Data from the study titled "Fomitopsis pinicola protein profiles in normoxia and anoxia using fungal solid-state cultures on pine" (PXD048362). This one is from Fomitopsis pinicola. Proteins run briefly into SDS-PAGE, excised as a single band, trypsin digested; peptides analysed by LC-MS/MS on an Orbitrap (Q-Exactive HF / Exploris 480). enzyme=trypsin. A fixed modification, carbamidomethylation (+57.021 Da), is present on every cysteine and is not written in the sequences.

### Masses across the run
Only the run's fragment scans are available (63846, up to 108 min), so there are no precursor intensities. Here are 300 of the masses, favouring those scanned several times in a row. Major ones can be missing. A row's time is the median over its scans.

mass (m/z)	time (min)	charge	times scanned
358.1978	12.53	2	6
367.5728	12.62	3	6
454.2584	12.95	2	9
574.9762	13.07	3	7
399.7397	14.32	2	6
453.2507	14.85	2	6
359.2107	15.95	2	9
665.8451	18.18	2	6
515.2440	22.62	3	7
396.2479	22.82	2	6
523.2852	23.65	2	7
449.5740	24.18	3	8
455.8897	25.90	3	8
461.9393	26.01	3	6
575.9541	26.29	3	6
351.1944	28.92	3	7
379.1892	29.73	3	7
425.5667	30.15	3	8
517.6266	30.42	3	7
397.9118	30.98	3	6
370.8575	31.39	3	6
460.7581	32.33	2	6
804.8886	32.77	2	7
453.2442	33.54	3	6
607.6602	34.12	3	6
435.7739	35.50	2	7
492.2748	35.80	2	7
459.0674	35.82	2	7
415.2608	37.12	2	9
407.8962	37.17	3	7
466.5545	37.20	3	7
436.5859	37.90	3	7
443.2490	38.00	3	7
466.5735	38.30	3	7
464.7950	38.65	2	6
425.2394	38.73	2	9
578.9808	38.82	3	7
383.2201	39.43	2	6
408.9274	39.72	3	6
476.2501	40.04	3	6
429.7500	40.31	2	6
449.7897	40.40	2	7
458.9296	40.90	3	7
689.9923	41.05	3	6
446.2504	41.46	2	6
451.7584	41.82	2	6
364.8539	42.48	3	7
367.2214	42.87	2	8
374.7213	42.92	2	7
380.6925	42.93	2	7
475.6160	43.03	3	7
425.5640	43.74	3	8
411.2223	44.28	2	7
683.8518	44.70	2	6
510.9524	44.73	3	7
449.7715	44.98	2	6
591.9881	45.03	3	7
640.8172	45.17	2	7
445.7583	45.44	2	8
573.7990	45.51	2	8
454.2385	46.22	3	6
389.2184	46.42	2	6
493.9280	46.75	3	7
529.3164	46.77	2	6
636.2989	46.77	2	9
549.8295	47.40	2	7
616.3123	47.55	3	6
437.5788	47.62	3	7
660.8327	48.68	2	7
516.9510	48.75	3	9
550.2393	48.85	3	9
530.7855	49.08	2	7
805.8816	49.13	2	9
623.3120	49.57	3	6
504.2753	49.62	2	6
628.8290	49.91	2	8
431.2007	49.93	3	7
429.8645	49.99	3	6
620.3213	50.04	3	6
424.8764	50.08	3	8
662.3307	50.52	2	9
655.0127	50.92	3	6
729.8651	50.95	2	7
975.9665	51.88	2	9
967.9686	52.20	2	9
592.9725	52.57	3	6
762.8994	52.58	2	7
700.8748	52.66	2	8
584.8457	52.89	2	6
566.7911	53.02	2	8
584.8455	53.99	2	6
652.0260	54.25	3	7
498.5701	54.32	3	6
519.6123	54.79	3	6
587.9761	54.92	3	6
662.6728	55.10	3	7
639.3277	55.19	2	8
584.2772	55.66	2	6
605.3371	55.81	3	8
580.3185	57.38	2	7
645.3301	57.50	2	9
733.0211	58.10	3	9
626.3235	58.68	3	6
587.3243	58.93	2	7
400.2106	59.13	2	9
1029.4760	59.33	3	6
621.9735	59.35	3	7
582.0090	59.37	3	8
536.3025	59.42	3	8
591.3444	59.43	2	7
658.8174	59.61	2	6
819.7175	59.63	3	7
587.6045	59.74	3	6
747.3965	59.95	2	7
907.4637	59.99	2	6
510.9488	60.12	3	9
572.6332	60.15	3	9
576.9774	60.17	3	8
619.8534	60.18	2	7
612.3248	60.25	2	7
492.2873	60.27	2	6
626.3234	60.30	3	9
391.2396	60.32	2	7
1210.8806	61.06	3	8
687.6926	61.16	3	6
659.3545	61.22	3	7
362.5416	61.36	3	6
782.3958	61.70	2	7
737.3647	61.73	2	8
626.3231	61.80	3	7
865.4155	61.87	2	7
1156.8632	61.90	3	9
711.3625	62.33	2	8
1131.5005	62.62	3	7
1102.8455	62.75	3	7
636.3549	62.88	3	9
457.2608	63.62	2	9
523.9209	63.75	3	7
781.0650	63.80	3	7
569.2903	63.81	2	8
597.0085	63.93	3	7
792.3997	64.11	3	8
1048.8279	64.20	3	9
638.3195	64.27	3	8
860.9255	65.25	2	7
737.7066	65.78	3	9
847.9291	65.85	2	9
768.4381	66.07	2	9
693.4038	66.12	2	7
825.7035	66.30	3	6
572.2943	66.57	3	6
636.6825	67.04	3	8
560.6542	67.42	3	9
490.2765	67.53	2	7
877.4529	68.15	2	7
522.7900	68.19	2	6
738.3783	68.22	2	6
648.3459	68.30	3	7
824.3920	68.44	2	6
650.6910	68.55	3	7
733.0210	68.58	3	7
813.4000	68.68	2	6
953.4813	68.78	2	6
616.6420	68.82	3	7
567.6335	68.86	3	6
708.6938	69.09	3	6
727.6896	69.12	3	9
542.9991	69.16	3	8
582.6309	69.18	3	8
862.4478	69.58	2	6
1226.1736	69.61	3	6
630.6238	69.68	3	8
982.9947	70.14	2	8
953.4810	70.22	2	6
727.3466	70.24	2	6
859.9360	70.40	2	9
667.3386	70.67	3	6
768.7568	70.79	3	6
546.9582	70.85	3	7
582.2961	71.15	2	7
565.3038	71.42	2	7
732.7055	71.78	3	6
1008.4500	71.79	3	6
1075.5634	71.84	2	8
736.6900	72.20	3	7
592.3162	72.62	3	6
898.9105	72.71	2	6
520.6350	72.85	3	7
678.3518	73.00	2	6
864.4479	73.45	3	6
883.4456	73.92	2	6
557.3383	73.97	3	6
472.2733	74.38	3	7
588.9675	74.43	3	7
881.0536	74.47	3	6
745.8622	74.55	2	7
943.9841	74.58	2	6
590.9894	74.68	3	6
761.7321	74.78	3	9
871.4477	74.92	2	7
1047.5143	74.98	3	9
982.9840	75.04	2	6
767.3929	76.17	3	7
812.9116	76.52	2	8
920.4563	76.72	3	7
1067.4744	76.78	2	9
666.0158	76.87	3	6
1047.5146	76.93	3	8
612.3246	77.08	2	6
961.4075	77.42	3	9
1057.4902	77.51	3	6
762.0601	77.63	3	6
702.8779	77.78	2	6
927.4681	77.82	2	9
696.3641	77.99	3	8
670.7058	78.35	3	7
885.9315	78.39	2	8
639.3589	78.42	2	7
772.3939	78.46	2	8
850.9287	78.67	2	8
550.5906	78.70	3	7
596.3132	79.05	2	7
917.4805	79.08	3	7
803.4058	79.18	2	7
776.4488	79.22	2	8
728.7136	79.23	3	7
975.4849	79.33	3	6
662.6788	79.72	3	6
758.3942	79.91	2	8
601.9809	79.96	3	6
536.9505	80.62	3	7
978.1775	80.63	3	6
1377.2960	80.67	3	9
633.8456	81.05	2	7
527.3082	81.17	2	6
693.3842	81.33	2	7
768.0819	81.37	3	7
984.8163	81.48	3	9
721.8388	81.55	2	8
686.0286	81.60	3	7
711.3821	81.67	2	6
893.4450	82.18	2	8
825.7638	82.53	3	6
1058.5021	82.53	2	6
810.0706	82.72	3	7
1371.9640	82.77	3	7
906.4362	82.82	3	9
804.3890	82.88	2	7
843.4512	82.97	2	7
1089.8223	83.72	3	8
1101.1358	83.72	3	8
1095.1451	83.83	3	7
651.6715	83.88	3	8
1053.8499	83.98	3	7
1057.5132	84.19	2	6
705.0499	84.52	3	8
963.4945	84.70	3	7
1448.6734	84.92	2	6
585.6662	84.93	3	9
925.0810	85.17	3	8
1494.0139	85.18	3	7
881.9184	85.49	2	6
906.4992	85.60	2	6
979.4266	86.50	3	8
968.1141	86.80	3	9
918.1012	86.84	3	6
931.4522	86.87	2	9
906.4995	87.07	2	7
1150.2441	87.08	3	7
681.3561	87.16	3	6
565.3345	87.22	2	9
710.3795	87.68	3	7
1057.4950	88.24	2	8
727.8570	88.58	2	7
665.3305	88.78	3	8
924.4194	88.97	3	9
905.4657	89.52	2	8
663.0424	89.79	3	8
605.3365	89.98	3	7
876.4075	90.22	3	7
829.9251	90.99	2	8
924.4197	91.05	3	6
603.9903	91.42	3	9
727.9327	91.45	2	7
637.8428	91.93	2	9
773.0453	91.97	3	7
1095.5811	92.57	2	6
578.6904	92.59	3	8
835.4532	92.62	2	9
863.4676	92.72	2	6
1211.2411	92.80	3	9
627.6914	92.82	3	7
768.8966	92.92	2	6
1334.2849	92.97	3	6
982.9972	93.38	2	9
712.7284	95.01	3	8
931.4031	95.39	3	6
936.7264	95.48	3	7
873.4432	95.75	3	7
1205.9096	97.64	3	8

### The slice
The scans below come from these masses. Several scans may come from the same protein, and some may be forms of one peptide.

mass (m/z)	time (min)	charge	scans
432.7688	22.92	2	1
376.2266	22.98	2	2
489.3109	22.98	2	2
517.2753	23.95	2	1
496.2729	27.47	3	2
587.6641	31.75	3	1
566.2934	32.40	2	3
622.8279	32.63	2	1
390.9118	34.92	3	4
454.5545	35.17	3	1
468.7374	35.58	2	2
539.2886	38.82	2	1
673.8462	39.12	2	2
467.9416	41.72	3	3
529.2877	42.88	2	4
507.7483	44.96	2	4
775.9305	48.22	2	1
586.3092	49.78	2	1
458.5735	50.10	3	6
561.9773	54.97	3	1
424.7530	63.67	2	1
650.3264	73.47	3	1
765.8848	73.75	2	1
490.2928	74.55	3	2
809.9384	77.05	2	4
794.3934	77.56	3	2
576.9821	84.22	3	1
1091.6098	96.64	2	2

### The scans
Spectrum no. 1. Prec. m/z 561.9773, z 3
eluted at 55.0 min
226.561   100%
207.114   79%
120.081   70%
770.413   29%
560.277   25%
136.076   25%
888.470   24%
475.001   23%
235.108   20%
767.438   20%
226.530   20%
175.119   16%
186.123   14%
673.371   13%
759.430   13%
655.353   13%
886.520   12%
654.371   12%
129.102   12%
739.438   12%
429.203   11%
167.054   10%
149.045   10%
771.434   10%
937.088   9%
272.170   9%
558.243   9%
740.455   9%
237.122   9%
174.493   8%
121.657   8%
Sequence: GTERPIIFPLSNPSR (fairly confident)
From: Malic enzyme (FOMPIDRAFT_1024892, S8FHH6, Fomitopsis schrenkii)
Interpreted peaks: imm(F) at 120.08; y7 at 770.41; y5 at 560.28; b7 at 767.44; y1 at 175.12; y6-H2O at 655.35

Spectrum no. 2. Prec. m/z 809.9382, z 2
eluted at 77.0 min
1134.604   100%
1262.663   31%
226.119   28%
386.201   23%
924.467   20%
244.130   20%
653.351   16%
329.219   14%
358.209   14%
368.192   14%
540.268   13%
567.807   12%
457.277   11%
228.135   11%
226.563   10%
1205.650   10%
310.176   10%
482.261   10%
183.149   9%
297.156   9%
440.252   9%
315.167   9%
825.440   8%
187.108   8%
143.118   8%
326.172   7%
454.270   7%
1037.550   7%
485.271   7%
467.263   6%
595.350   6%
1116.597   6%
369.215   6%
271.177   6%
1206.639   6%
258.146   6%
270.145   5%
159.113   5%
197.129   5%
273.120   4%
Sequence: VSGLGAPIDGVLTEYK (confident)
From: NAD-binding protein (FOMPIDRAFT_160885, S8DT83, Fomitopsis schrenkii)
Interpreted peaks: y10 at 1134.60; y12 at 1262.66; b3-H2O at 226.12; y8 at 924.47; b3 at 244.13; y5 at 653.35; y4 at 540.27; y10^2+ at 567.81; a6 at 457.28; GLG internal at 228.14; y11 at 1205.65; y2 at 310.18; PIDGV internal at 482.26; SGLG internal at 315.17; b2 at 187.11; PID internal at 326.17; y9 at 1037.55; b6 at 485.27; b6-H2O at 467.26; y10-H2O at 1116.60; SGL internal at 258.15; a2 at 159.11

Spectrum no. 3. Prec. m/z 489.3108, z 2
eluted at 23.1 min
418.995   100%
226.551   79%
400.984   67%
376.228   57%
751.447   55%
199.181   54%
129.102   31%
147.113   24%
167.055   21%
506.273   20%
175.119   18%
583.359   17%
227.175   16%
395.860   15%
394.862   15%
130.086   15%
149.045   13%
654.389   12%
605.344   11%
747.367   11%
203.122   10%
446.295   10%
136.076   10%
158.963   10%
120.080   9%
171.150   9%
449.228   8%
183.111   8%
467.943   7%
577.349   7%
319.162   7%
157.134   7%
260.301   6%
Sequence: ILPAHSLVK (confident)
From: NAD-binding protein (FOMPIDRAFT_160885, S8DT83, Fomitopsis schrenkii)
Interpreted peaks: y7^2+ at 376.23; y7 at 751.45; a2 at 199.18; y1-H2O at 129.10; y1 at 147.11; PAHSL internal at 506.27; y5 at 583.36; b2 at 227.18; y1-NH3 at 130.09; y6 at 654.39; PAHSLV internal at 605.34; y4 at 446.30

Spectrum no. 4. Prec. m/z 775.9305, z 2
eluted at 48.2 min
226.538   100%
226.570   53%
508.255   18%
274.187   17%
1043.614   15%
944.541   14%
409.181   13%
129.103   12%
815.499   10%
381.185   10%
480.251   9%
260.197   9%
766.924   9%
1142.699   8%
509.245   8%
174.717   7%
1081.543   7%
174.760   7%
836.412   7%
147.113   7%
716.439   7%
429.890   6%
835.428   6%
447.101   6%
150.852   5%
Sequence: GVDHVVEVGGAGTILK (fairly confident)
From: NAD-binding protein (FOMPIDRAFT_160885, S8DT83, Fomitopsis schrenkii)
Interpreted peaks: b5 at 508.26; y11 at 1043.61; y10 at 944.54; b4 at 409.18; a2 at 129.10; y9 at 815.50; y2 at 260.20; prec-H2O^2+ at 766.92; y12 at 1142.70; y1 at 147.11; y8 at 716.44; b8 at 835.43

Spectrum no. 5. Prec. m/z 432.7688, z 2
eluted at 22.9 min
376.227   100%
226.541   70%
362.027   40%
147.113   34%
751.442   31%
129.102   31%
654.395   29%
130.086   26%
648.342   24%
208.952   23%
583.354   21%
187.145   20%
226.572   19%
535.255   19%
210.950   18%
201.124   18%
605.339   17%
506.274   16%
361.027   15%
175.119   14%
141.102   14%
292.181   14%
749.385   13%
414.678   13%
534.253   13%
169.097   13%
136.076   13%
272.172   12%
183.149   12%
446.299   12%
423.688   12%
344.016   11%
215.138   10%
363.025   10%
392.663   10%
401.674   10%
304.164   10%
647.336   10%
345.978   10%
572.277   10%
Against scan 3, this peptide measures about 113.08 Da lighter. Shared peaks include scan 3's y1, y4, y5, y6, y7 and y7^2+.
Sequence: LPAHSLVK (confident)
From: NAD-binding protein (FOMPIDRAFT_160885, S8DT83, Fomitopsis schrenkii)
Interpreted peaks: y7^2+ at 376.23; y1 at 147.11; y7 at 751.44; y1-H2O at 129.10; y6 at 654.40; y1-NH3 at 130.09; y5 at 583.35; PAHSLV internal at 605.34; b5 at 506.27; y5^2+ at 292.18; a2 at 183.15; y4 at 446.30; y4-NH3^2+ at 215.14

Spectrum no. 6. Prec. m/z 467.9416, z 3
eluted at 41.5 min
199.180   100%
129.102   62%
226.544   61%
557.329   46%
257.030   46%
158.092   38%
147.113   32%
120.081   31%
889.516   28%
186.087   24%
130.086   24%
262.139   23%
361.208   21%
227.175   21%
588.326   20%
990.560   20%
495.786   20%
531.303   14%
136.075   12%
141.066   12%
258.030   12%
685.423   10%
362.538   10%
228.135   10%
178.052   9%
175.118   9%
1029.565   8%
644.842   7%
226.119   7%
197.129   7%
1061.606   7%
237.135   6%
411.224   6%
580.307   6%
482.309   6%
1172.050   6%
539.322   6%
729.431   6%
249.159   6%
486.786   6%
Sequence: LINATGFKPVVDK (confident)
From: NAD-binding protein (FOMPIDRAFT_160885, S8DT83, Fomitopsis schrenkii)
Interpreted peaks: a2 at 199.18; y1-H2O at 129.10; y5 at 557.33; NA-CO internal at 158.09; y1 at 147.11; imm(F) at 120.08; y8 at 889.52; NA internal at 186.09; y1-NH3 at 130.09; y2 at 262.14; y3 at 361.21; b2 at 227.18; y11^2+ at 588.33; y9 at 990.56; y9^2+ at 495.79; y10^2+ at 531.30; y6 at 685.42; IN internal at 228.14; PV internal at 197.13; y10 at 1061.61; PVVD internal at 411.22; y5-H2O at 539.32

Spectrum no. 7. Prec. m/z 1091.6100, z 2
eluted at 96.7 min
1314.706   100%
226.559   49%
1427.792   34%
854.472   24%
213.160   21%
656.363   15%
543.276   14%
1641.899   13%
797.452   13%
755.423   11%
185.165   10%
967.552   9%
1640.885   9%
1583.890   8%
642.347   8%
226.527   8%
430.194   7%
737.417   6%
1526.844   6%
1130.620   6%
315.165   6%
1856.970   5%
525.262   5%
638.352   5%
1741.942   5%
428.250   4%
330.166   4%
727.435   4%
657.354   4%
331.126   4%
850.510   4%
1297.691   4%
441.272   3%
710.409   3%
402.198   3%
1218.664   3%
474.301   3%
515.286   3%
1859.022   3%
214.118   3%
Sequence: IVIDTGGVLPSYLGPPESIRV (confident)
From: Glycoside hydrolase family 115 protein (DAEQUDRAFT_766616, A0A165PCC5, Daedalea quercina)
Interpreted peaks: y12 at 1314.71; y13 at 1427.79; y8 at 854.47; b2 at 213.16; b7 at 656.36; y16 M+1 at 1641.90; y7 at 797.45; b8 at 755.42; a2 at 185.17; y9 at 967.55; y16 at 1640.89; y15 at 1583.89; b8-H2O at 737.42; y14 at 1526.84; y10 at 1130.62; TGGV internal at 315.17; y18 at 1856.97; b7-H2O at 638.35; y17 at 1741.94; IDT internal at 330.17; a8 at 727.44; DTGG internal at 331.13; b9-H2O at 850.51; y12-NH3 at 1297.69; b4 at 441.27; y4 at 474.30; GGV internal at 214.12

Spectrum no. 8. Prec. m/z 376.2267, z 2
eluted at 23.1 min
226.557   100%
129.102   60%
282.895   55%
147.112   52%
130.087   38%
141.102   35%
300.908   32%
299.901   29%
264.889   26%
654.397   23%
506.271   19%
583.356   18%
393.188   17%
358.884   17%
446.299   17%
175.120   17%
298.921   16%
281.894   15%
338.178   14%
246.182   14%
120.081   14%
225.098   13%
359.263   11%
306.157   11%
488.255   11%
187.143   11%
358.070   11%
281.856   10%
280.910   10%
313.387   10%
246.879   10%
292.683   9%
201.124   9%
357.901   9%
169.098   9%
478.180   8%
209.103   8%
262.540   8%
Relative to scan 5, this peptide measures about 113.08 Da lighter. The peaks in common include that scan's y1, y4, y5 and y6. Moved by the same mass: scan 5's b5 to 393.19 (b4 here).
Sequence: PAHSLVK (confident)
From: NAD-binding protein (FOMPIDRAFT_160885, S8DT83, Fomitopsis schrenkii)
Interpreted peaks: y1-H2O at 129.10; y1 at 147.11; y1-NH3 at 130.09; a2 at 141.10; y6 at 654.40; b5 at 506.27; y5 at 583.36; b4 at 393.19; y4 at 446.30; y2 at 246.18; y3 at 359.26; b3 at 306.16; b5-H2O at 488.26; b2 at 169.10

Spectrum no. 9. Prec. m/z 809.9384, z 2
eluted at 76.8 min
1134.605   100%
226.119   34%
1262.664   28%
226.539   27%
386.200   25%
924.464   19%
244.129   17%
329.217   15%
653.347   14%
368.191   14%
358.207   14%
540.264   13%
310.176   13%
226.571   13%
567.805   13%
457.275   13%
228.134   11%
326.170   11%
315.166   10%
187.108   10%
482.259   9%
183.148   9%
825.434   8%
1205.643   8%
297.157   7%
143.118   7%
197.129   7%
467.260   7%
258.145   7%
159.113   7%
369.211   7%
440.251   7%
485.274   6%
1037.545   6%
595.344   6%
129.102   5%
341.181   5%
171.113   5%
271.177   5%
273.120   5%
The same precursor as scan 2 and at about the same time. Shared peaks include scan 2's y4, y5, y8, y9, y10, y10^2+, y11 and y12.
Sequence: VSGLGAPIDGVLTEYK (confident)
From: NAD-binding protein (FOMPIDRAFT_160885, S8DT83, Fomitopsis schrenkii)
Interpreted peaks: y10 at 1134.61; b3-H2O at 226.12; y12 at 1262.66; y8 at 924.46; b3 at 244.13; y5 at 653.35; y4 at 540.26; y2 at 310.18; y10^2+ at 567.81; a6 at 457.28; GLG internal at 228.13; PID internal at 326.17; SGLG internal at 315.17; b2 at 187.11; PIDGV internal at 482.26; y11 at 1205.64; GL-CO internal at 143.12; b6-H2O at 467.26; SGL internal at 258.15; a2 at 159.11; b6 at 485.27; y9 at 1037.55; PIDGVL internal at 595.34; y1-H2O at 129.10; GL internal at 171.11

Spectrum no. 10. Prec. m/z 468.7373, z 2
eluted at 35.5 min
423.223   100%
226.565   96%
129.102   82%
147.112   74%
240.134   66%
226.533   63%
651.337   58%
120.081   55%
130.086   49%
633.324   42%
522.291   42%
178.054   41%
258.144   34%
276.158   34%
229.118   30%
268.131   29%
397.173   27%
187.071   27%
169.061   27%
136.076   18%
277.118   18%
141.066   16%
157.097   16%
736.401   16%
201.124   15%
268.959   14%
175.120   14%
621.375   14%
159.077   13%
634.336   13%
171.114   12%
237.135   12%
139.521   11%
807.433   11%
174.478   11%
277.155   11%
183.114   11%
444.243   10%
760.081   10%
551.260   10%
Sequence: EGVEVFEK (confident)
From: Dihydroorotate oxidase (FOMPIDRAFT_1124023, S8FDL3, Fomitopsis schrenkii)
Interpreted peaks: y3 at 423.22; y1-H2O at 129.10; y1 at 147.11; y5 at 651.34; imm(F) at 120.08; y1-NH3 at 130.09; y5-H2O at 633.32; y4 at 522.29; a3 at 258.14; y2 at 276.16; VE internal at 229.12; b3-H2O at 268.13; b4-H2O at 397.17; b2 at 187.07; b2-H2O at 169.06; FE internal at 277.12; GV internal at 157.10; VE-CO internal at 201.12; a2 at 159.08; y7 at 807.43

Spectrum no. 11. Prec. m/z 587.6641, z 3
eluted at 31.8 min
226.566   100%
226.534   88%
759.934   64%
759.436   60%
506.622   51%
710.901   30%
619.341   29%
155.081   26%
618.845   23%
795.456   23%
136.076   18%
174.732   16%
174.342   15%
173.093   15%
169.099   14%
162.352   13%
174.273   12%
Sequence: ATAPALHTLEISQRPR (fairly confident)
From: Phospholipid/glycerol acyltransferase domain-containing protein (FOMPIDRAFT_1058014, S8FSL2, Fomitopsis schrenkii)
Interpreted peaks: y13^2+ M+1 at 759.93; y13^2+ at 759.44; y13^3+ at 506.62; y12^2+ at 710.90; y10^2+ M+1 at 619.34; b2-H2O at 155.08; y10^2+ at 618.85; b2 at 173.09

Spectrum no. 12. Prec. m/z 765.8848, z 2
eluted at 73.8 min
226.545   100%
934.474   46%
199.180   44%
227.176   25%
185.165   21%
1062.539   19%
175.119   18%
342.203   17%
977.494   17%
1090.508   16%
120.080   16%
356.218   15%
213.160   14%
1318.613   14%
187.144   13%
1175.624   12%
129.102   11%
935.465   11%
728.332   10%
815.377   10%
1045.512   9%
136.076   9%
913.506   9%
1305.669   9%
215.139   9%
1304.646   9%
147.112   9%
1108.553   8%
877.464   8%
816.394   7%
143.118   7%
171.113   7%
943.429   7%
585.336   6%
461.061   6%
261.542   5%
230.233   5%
Sequence: IVEVFQSYGFADR (confident)
From: FAD binding domain-containing protein (DAEQUDRAFT_767249, A0A165NT55, Daedalea quercina)
Interpreted peaks: a2 at 185.17; y1 at 175.12; b3 at 342.20; y9 at 1090.51; imm(F) at 120.08; b2 at 213.16; y11 at 1318.61; y6 at 728.33; y7 at 815.38; imm(Y) at 136.08; y8 at 943.43
Further peaks fit a co-eluting peptide: LIELQGGAEAFINR (2+, m/z 765.92): b2 at 227.18; b3 at 356.22; y9 at 934.47; y10 at 1062.54; y11 at 1175.62

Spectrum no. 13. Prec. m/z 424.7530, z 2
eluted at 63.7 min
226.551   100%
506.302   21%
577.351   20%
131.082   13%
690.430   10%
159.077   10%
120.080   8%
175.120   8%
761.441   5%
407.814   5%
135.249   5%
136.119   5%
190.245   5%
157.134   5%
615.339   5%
Sequence: SALAALFR (confident)
From: Uncharacterized protein (FOMPIDRAFT_1021769, S8G2F5, Fomitopsis schrenkii)
Interpreted peaks: y5 at 577.35; a2 at 131.08; y6 at 690.43; b2 at 159.08; imm(F) at 120.08; y1 at 175.12

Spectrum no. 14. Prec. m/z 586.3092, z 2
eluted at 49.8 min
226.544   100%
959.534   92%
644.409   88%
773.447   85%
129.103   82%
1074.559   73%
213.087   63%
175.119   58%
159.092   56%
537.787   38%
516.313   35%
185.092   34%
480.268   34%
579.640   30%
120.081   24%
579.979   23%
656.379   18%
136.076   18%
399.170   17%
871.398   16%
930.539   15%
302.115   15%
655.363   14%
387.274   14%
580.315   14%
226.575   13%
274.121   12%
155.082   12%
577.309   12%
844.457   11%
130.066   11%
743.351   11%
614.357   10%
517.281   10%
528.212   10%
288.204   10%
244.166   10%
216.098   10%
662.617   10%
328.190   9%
Sequence: PDWEKEVLR (confident)
From: NAD-binding protein (FOMPIDRAFT_160885, S8DT83, Fomitopsis schrenkii)
Interpreted peaks: y7 at 959.53; y5 at 644.41; y6 at 773.45; y8 at 1074.56; b2 at 213.09; y1 at 175.12; imm(W) at 159.09; y8^2+ at 537.79; y4 at 516.31; a2 at 185.09; y7^2+ at 480.27; b3 at 399.17; DW internal at 302.12; y3 at 387.27; DW-CO internal at 274.12; prec-H2O^2+ at 577.31; b4 at 528.21; y2 at 288.20

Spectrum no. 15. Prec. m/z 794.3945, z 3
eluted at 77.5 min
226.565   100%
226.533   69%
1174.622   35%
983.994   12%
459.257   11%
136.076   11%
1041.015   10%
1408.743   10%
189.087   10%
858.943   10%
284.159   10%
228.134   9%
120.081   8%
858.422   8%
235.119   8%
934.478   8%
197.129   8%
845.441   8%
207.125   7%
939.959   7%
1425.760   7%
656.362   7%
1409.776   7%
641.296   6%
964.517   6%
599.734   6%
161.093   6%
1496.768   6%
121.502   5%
Sequence: STLNSYGYSPHPLAQYLGWAR (fairly confident)
From: Dihydroorotate oxidase (FOMPIDRAFT_1124023, S8FDL3, Fomitopsis schrenkii)
Interpreted peaks: y10 at 1174.62; imm(Y) at 136.08; y12 at 1408.74; b2 at 189.09; b3-H2O at 284.16; y15^2+ at 858.42; y16^2+ at 939.96; y11^2+ at 656.36; y8 at 964.52; a2 at 161.09

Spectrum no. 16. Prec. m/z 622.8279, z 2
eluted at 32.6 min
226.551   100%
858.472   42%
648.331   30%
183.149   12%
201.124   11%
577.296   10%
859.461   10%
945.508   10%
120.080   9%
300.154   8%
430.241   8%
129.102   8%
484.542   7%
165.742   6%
Sequence: ADLSPLAGSAQSK (fairly confident)
From: Actin-like ATPase domain-containing protein (FOMPIDRAFT_40850, S8EMZ0, Fomitopsis schrenkii)
Interpreted peaks: y9 at 858.47; y7 at 648.33; y6 at 577.30; y10 at 945.51; b3 at 300.15; y1-H2O at 129.10

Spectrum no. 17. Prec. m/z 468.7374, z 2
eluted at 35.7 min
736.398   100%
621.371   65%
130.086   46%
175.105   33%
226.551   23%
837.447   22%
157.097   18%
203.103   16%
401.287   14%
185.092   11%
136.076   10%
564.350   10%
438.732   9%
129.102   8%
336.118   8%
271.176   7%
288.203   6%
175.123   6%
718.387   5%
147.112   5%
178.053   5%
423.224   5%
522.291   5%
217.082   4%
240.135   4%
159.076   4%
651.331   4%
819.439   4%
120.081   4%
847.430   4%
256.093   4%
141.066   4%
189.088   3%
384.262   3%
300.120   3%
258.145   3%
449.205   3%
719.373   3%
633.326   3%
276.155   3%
The same precursor as scan 10 and at about the same time. Shared peaks include scan 10's y1, y2, y3, y4 and y5.
Sequence: EGVEVFEK (confident)
From: Dihydroorotate oxidase (FOMPIDRAFT_1124023, S8FDL3, Fomitopsis schrenkii)
Interpreted peaks: y1-NH3 at 130.09; y1-H2O at 129.10; y1 at 147.11; y3 at 423.22; y4 at 522.29; a2 at 159.08; y5 at 651.33; imm(F) at 120.08; a3 at 258.15; y5-H2O at 633.33; y2 at 276.16

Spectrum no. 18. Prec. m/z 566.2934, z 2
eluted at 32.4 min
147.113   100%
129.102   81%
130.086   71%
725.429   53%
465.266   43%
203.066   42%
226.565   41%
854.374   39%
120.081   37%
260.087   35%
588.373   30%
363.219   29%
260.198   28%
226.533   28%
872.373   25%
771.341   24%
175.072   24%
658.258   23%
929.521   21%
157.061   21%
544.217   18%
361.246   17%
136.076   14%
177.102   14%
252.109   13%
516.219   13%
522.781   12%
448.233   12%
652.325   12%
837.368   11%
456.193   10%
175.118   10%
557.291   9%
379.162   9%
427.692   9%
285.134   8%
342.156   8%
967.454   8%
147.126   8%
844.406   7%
Sequence: SDGFHNLTLK (confident)
From: NAD-binding protein (FOMPIDRAFT_160885, S8DT83, Fomitopsis schrenkii)
Interpreted peaks: y1 at 147.11; y1-H2O at 129.10; y1-NH3 at 130.09; y6 at 725.43; y8^2+ at 465.27; b2 at 203.07; b8-H2O at 854.37; imm(F) at 120.08; b3 at 260.09; y5 at 588.37; y6^2+ at 363.22; y2 at 260.20; b7 at 771.34; a2 at 175.07; b6 at 658.26; y8 at 929.52; b5 at 544.22; y3 at 361.25; HN internal at 252.11; a5 at 516.22; y9^2+ at 522.78; prec-H2O^2+ at 557.29; b8-H2O^2+ at 427.69; FH internal at 285.13; GFH internal at 342.16; b9-H2O at 967.45

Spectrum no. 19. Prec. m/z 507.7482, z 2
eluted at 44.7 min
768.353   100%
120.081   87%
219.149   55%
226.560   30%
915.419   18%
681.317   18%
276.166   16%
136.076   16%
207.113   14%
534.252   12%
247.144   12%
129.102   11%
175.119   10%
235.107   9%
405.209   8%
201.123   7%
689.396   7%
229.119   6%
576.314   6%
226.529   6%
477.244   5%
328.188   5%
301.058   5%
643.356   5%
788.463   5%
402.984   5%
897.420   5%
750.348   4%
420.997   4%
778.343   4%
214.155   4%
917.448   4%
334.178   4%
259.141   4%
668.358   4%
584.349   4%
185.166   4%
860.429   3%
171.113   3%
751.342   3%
Sequence: VFSFEETR (confident)
From: NAD-binding protein (FOMPIDRAFT_160885, S8DT83, Fomitopsis schrenkii)
Interpreted peaks: y6 at 768.35; imm(F) at 120.08; a2 at 219.15; y7 at 915.42; y5 at 681.32; y2 at 276.17; FS-CO internal at 207.11; y4 at 534.25; b2 at 247.14; y1 at 175.12; FS internal at 235.11; y3 at 405.21; y6-H2O at 750.35; b3 at 334.18; y2-NH3 at 259.14

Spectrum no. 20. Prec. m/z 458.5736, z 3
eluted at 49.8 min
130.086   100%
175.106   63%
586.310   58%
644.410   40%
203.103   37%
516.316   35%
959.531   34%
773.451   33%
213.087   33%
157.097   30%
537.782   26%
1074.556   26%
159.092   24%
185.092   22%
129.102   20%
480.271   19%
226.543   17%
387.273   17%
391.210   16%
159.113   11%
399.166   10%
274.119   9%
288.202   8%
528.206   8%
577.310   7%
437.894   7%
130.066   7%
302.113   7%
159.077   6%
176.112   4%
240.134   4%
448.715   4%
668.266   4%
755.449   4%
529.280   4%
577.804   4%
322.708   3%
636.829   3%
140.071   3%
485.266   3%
Compared with scan 14, this peptide measures about 202.10 Da heavier. The peaks in common include that scan's y3, y4, y5, y6, y7, y7^2+, y8 and y8^2+.
Sequence: TTPDWEKEVLR (confident)
From: NAD-binding protein (FOMPIDRAFT_160885, S8DT83, Fomitopsis schrenkii)
Interpreted peaks: a2 at 175.11; y9^2+ at 586.31; y5 at 644.41; b2 at 203.10; y4 at 516.32; y7 at 959.53; y6 at 773.45; PD internal at 213.09; y8^2+ at 537.78; y8 at 1074.56; imm(W) at 159.09; b2-H2O at 185.09; y7^2+ at 480.27; y3 at 387.27; y9^3+ at 391.21; PDW internal at 399.17; DW-CO internal at 274.12; y2 at 288.20; PDWE internal at 528.21; y9-H2O^2+ at 577.31; DW internal at 302.11; a2 M+1 at 176.11; y6-H2O at 755.45; y5^2+ at 322.71; y10^2+ at 636.83

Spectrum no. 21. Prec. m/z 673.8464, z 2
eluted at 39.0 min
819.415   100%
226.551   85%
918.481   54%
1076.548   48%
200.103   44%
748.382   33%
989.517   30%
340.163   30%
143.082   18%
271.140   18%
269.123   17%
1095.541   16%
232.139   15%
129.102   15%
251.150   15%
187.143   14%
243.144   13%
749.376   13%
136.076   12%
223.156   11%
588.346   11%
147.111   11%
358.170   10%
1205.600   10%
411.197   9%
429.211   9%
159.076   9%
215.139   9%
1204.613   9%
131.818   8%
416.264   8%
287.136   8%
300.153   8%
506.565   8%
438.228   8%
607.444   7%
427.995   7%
Sequence: AAGASAVACATALGR (confident)
From: Dihydroorotate oxidase (FOMPIDRAFT_1124023, S8FDL3, Fomitopsis schrenkii)
Interpreted peaks: y8 at 819.42; y9 at 918.48; y11 at 1076.55; b3 at 200.10; y7 at 748.38; y10 at 989.52; b5-H2O at 340.16; b2 at 143.08; b4 at 271.14; y2 at 232.14; a4 at 243.14; y6 at 588.35; b5 at 358.17; b6-H2O at 411.20; b6 at 429.21; AS internal at 159.08; y13 at 1204.61; y4 at 416.26; AGAS internal at 287.14

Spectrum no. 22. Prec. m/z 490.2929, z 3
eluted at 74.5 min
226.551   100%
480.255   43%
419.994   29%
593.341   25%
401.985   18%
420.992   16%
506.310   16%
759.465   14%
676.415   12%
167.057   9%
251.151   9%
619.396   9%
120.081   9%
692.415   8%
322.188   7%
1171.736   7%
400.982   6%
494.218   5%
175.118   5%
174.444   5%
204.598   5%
Sequence: LHAIALGTVLGFTR (fairly confident); else LHALALGTVLGFTR (doubtful)
From: Dihydroorotate oxidase (FOMPIDRAFT_1124023, S8FDL3, Fomitopsis schrenkii)
Interpreted peaks (first sequence): y4 at 480.26; y5 at 593.34; b5 at 506.31; b7 at 676.42; b2 at 251.15; b6 at 619.40; imm(F) at 120.08; y6 at 692.42; b3 at 322.19; y1 at 175.12

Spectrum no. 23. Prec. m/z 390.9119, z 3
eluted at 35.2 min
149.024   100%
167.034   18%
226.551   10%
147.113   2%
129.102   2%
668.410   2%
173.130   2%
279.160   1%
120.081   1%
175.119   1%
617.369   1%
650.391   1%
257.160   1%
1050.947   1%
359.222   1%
Sequence: no confident match

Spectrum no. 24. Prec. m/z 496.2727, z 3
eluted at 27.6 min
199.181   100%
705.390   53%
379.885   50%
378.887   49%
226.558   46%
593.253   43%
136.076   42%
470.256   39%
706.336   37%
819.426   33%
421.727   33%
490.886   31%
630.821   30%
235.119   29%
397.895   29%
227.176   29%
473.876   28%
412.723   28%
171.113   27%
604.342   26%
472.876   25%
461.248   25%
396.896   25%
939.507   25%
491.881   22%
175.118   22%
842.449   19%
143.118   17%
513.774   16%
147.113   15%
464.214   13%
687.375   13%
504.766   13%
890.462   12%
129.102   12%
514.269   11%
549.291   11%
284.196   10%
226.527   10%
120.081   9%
Sequence: LLYASPHTGAVTTR (confident)
From: Dihydroorotate oxidase (FOMPIDRAFT_1124023, S8FDL3, Fomitopsis schrenkii)
Interpreted peaks: a2 at 199.18; y7 at 705.39; imm(Y) at 136.08; y9^2+ at 470.26; y8^2+ at 421.73; y12^2+ at 630.82; PH internal at 235.12; b2 at 227.18; y8-H2O^2+ at 412.72; AV internal at 171.11; y6 at 604.34; y9-H2O^2+ at 461.25; y9 at 939.51; y1 at 175.12; y8 at 842.45; AV-CO internal at 143.12; y10^2+ at 513.77; y10-H2O^2+ at 504.77; y11^2+ at 549.29

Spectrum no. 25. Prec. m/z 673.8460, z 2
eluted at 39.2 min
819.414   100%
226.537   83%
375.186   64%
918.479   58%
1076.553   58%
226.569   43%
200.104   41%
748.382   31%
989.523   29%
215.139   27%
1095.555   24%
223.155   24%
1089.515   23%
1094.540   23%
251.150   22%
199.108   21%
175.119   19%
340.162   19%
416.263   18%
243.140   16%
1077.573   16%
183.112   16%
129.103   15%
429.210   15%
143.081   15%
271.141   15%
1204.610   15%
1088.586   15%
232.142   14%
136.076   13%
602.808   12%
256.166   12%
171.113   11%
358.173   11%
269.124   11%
The same precursor as scan 21 and at about the same time. Recurring here: that scan's y2, y4, y7, y8, y9, y10, y11 and y13.
Sequence: AAGASAVACATALGR (confident)
From: Dihydroorotate oxidase (FOMPIDRAFT_1124023, S8FDL3, Fomitopsis schrenkii)
Interpreted peaks: y8 at 819.41; y9 at 918.48; y11 at 1076.55; b3 at 200.10; y7 at 748.38; y10 at 989.52; y1 at 175.12; b5-H2O at 340.16; y4 at 416.26; b6 at 429.21; b2 at 143.08; b4 at 271.14; y13 at 1204.61; y2 at 232.14; y13^2+ at 602.81; AV internal at 171.11; b5 at 358.17

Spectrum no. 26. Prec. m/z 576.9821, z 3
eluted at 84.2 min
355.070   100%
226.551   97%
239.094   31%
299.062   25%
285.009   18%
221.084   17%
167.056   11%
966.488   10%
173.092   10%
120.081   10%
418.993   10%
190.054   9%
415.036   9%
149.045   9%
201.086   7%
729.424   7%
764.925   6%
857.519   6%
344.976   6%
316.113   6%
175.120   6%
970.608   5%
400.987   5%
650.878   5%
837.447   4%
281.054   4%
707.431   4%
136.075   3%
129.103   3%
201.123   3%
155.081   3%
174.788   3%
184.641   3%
Sequence: AEDLAQMIKDVQVLR (fairly confident)
From: Dihydroorotate oxidase (FOMPIDRAFT_1124023, S8FDL3, Fomitopsis schrenkii)
Interpreted peaks: a2 at 173.09; b2 at 201.09; y6 at 729.42; y13^2+ at 764.93; y7 at 857.52; b3 at 316.11; y1 at 175.12; y8 at 970.61; y11^2+ at 650.88

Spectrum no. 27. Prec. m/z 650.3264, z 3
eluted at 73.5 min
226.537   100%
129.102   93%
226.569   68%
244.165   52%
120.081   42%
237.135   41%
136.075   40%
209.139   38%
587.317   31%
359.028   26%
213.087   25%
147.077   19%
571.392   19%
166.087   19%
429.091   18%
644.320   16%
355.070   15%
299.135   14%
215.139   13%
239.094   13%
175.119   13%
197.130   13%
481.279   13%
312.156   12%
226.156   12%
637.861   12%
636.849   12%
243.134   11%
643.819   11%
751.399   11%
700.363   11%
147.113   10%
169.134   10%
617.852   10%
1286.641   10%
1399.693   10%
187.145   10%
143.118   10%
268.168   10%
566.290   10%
Sequence: no reliable match

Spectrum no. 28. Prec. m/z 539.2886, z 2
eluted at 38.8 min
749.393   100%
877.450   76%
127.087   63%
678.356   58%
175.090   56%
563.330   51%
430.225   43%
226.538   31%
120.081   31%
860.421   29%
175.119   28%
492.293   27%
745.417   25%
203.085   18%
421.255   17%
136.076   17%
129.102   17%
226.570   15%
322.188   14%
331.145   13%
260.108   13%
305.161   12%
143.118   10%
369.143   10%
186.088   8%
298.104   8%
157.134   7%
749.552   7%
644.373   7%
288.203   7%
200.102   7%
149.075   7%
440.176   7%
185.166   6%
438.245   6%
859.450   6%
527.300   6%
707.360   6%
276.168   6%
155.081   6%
Sequence: GGAFTEQVIR (fairly confident)
From: Malic enzyme (FOMPIDRAFT_1024892, S8FHH6, Fomitopsis schrenkii)
Interpreted peaks: imm(F) at 120.08; y1 at 175.12; y6 at 745.42; b3 at 186.09; y5 at 644.37; y2 at 288.20
Further peaks fit a co-eluting peptide: AMQADAAVFR (2+, m/z 540.27): b2 at 203.09; y2 at 322.19; b3 at 331.15; y3 at 421.26; y4 at 492.29; y5 at 563.33; y6 at 678.36; y7 at 749.39; y8 at 877.45

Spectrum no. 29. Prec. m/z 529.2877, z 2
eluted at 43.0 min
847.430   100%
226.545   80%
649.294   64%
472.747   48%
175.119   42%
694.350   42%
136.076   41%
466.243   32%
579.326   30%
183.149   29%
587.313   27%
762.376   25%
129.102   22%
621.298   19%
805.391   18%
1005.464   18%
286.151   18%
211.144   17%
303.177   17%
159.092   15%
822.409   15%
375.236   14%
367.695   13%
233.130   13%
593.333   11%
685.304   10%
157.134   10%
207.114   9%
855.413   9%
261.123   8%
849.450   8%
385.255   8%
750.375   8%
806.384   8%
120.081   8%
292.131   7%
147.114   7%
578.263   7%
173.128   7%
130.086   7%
Sequence: LPPYPDVTR (confident)
From: Dihydroorotate oxidase (FOMPIDRAFT_1124023, S8FDL3, Fomitopsis schrenkii)
Interpreted peaks: y7 at 847.43; y8^2+ at 472.75; y1 at 175.12; imm(Y) at 136.08; a2 at 183.15; y5 at 587.31; b2 at 211.14; y3 at 375.24; y6 at 750.38
Further peaks fit a co-eluting peptide: AYREEIQDLYQR (3+, m/z 528.60): y2 at 303.18; y3 at 466.24; y4 at 579.33; b5 at 649.29; y5 at 694.35; b6 at 762.38; y6 at 822.41; b8 at 1005.46

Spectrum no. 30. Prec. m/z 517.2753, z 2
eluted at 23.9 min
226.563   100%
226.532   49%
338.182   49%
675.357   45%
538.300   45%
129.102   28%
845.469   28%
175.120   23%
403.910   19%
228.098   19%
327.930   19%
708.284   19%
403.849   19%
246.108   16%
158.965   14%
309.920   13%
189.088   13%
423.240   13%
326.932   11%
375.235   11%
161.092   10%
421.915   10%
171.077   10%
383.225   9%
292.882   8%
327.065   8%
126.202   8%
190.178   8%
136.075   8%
Sequence: STGLHYSLR (confident)
From: Phospholipid/glycerol acyltransferase domain-containing protein (FOMPIDRAFT_1058014, S8FSL2, Fomitopsis schrenkii)
Interpreted peaks: y5^2+ at 338.18; y5 at 675.36; y4 at 538.30; y7 at 845.47; y1 at 175.12; b3-H2O at 228.10; b3 at 246.11; b2 at 189.09; y7^2+ at 423.24; y3 at 375.24; a2 at 161.09; b2-H2O at 171.08; imm(Y) at 136.08

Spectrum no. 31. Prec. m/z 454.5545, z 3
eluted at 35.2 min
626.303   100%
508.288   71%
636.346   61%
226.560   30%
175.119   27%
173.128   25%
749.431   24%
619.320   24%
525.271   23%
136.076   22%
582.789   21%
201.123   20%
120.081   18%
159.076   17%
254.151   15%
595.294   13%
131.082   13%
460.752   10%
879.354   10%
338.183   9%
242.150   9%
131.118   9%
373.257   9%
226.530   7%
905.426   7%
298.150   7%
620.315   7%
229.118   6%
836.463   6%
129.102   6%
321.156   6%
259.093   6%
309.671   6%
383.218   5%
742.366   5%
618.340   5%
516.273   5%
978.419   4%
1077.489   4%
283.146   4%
Sequence: AYEAYQQAVYR (fairly confident)
From: Cytochrome c-type biogenesis protein H TPR domain-containing protein (FOMPIDRAFT_79914, S8F8U0, Fomitopsis schrenkii)
Interpreted peaks: y4 at 508.29; y5 at 636.35; y1 at 175.12; y5-NH3 at 619.32; imm(Y) at 136.08; y2 at 338.18; y2-NH3 at 321.16

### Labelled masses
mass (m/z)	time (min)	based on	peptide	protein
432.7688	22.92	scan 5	LPAHSLVK	NAD-binding protein (S8DT83)
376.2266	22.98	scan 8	PAHSLVK	NAD-binding protein (S8DT83)
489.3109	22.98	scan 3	ILPAHSLVK	NAD-binding protein (S8DT83)
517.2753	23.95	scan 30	STGLHYSLR	Phospholipid/glycerol acyltransferase domain-containing protein (S8FSL2)
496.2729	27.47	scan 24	LLYASPHTGAVTTR	Dihydroorotate oxidase (S8FDL3)
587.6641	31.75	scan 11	ATAPALHTLEISQRPR	Phospholipid/glycerol acyltransferase domain-containing protein (S8FSL2)
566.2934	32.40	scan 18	SDGFHNLTLK	NAD-binding protein (S8DT83)
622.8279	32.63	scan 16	ADLSPLAGSAQSK	Actin-like ATPase domain-containing protein (S8EMZ0)
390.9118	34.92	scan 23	not assigned	-
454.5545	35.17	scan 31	AYEAYQQAVYR	Cytochrome c-type biogenesis protein H TPR domain-containing protein (S8F8U0)
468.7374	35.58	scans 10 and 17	EGVEVFEK	Dihydroorotate oxidase (S8FDL3)
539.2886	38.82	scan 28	GGAFTEQVIR	Malic enzyme (S8FHH6)
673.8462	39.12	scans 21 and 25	AAGASAVACATALGR	Dihydroorotate oxidase (S8FDL3)
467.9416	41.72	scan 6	LINATGFKPVVDK	NAD-binding protein (S8DT83)
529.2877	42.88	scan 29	LPPYPDVTR	Dihydroorotate oxidase (S8FDL3)
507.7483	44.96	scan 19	VFSFEETR	NAD-binding protein (S8DT83)
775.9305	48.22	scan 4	GVDHVVEVGGAGTILK	NAD-binding protein (S8DT83)
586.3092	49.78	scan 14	PDWEKEVLR	NAD-binding protein (S8DT83)
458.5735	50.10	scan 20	TTPDWEKEVLR	NAD-binding protein (S8DT83)
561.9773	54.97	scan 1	GTERPIIFPLSNPSR	Malic enzyme (S8FHH6)
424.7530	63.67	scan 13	SALAALFR	Uncharacterized protein (S8G2F5)
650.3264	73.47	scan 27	not assigned	-
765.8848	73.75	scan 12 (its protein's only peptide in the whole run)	IVEVFQSYGFADR	FAD binding domain-containing protein (A0A165NT55) (rests on one peptide)
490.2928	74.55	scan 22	LHAIALGTVLGFTR	Dihydroorotate oxidase (S8FDL3)
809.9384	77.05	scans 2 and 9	VSGLGAPIDGVLTEYK	NAD-binding protein (S8DT83)
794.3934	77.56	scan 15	STLNSYGYSPHPLAQYLGWAR	Dihydroorotate oxidase (S8FDL3)
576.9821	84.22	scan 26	AEDLAQMIKDVQVLR	Dihydroorotate oxidase (S8FDL3)
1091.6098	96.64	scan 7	IVIDTGGVLPSYLGPPESIRV	Glycoside hydrolase family 115 protein (A0A165PCC5)

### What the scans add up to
- Scans 1 and 28: 2 peptides of Malic enzyme (FOMPIDRAFT_1024892, S8FHH6, Fomitopsis schrenkii). These scans cover residues 396-405 and 410-424 of its 574 residues.
- Scans 2, 3, 4, 5, 6, 8, 9, 14, 18, 19 and 20: 10 peptides of NAD-binding protein (FOMPIDRAFT_160885, S8DT83, Fomitopsis schrenkii). These scans cover residues 15-24, 110-134, 219-229, 235-250 and 304-324 of its 346 residues.
- Scans 10, 15, 17, 21, 22, 24, 25, 26 and 29: 7 peptides of Dihydroorotate oxidase (FOMPIDRAFT_1124023, S8FDL3, Fomitopsis schrenkii). These scans cover residues 30-43, 66-86, 113-127, 188-196, 270-283 and 315-337 of its 342 residues.
- Scans 11 and 30: 2 peptides of Phospholipid/glycerol acyltransferase domain-containing protein (FOMPIDRAFT_1058014, S8FSL2, Fomitopsis schrenkii). These scans cover residues 2-17 and 250-258 of its 416 residues.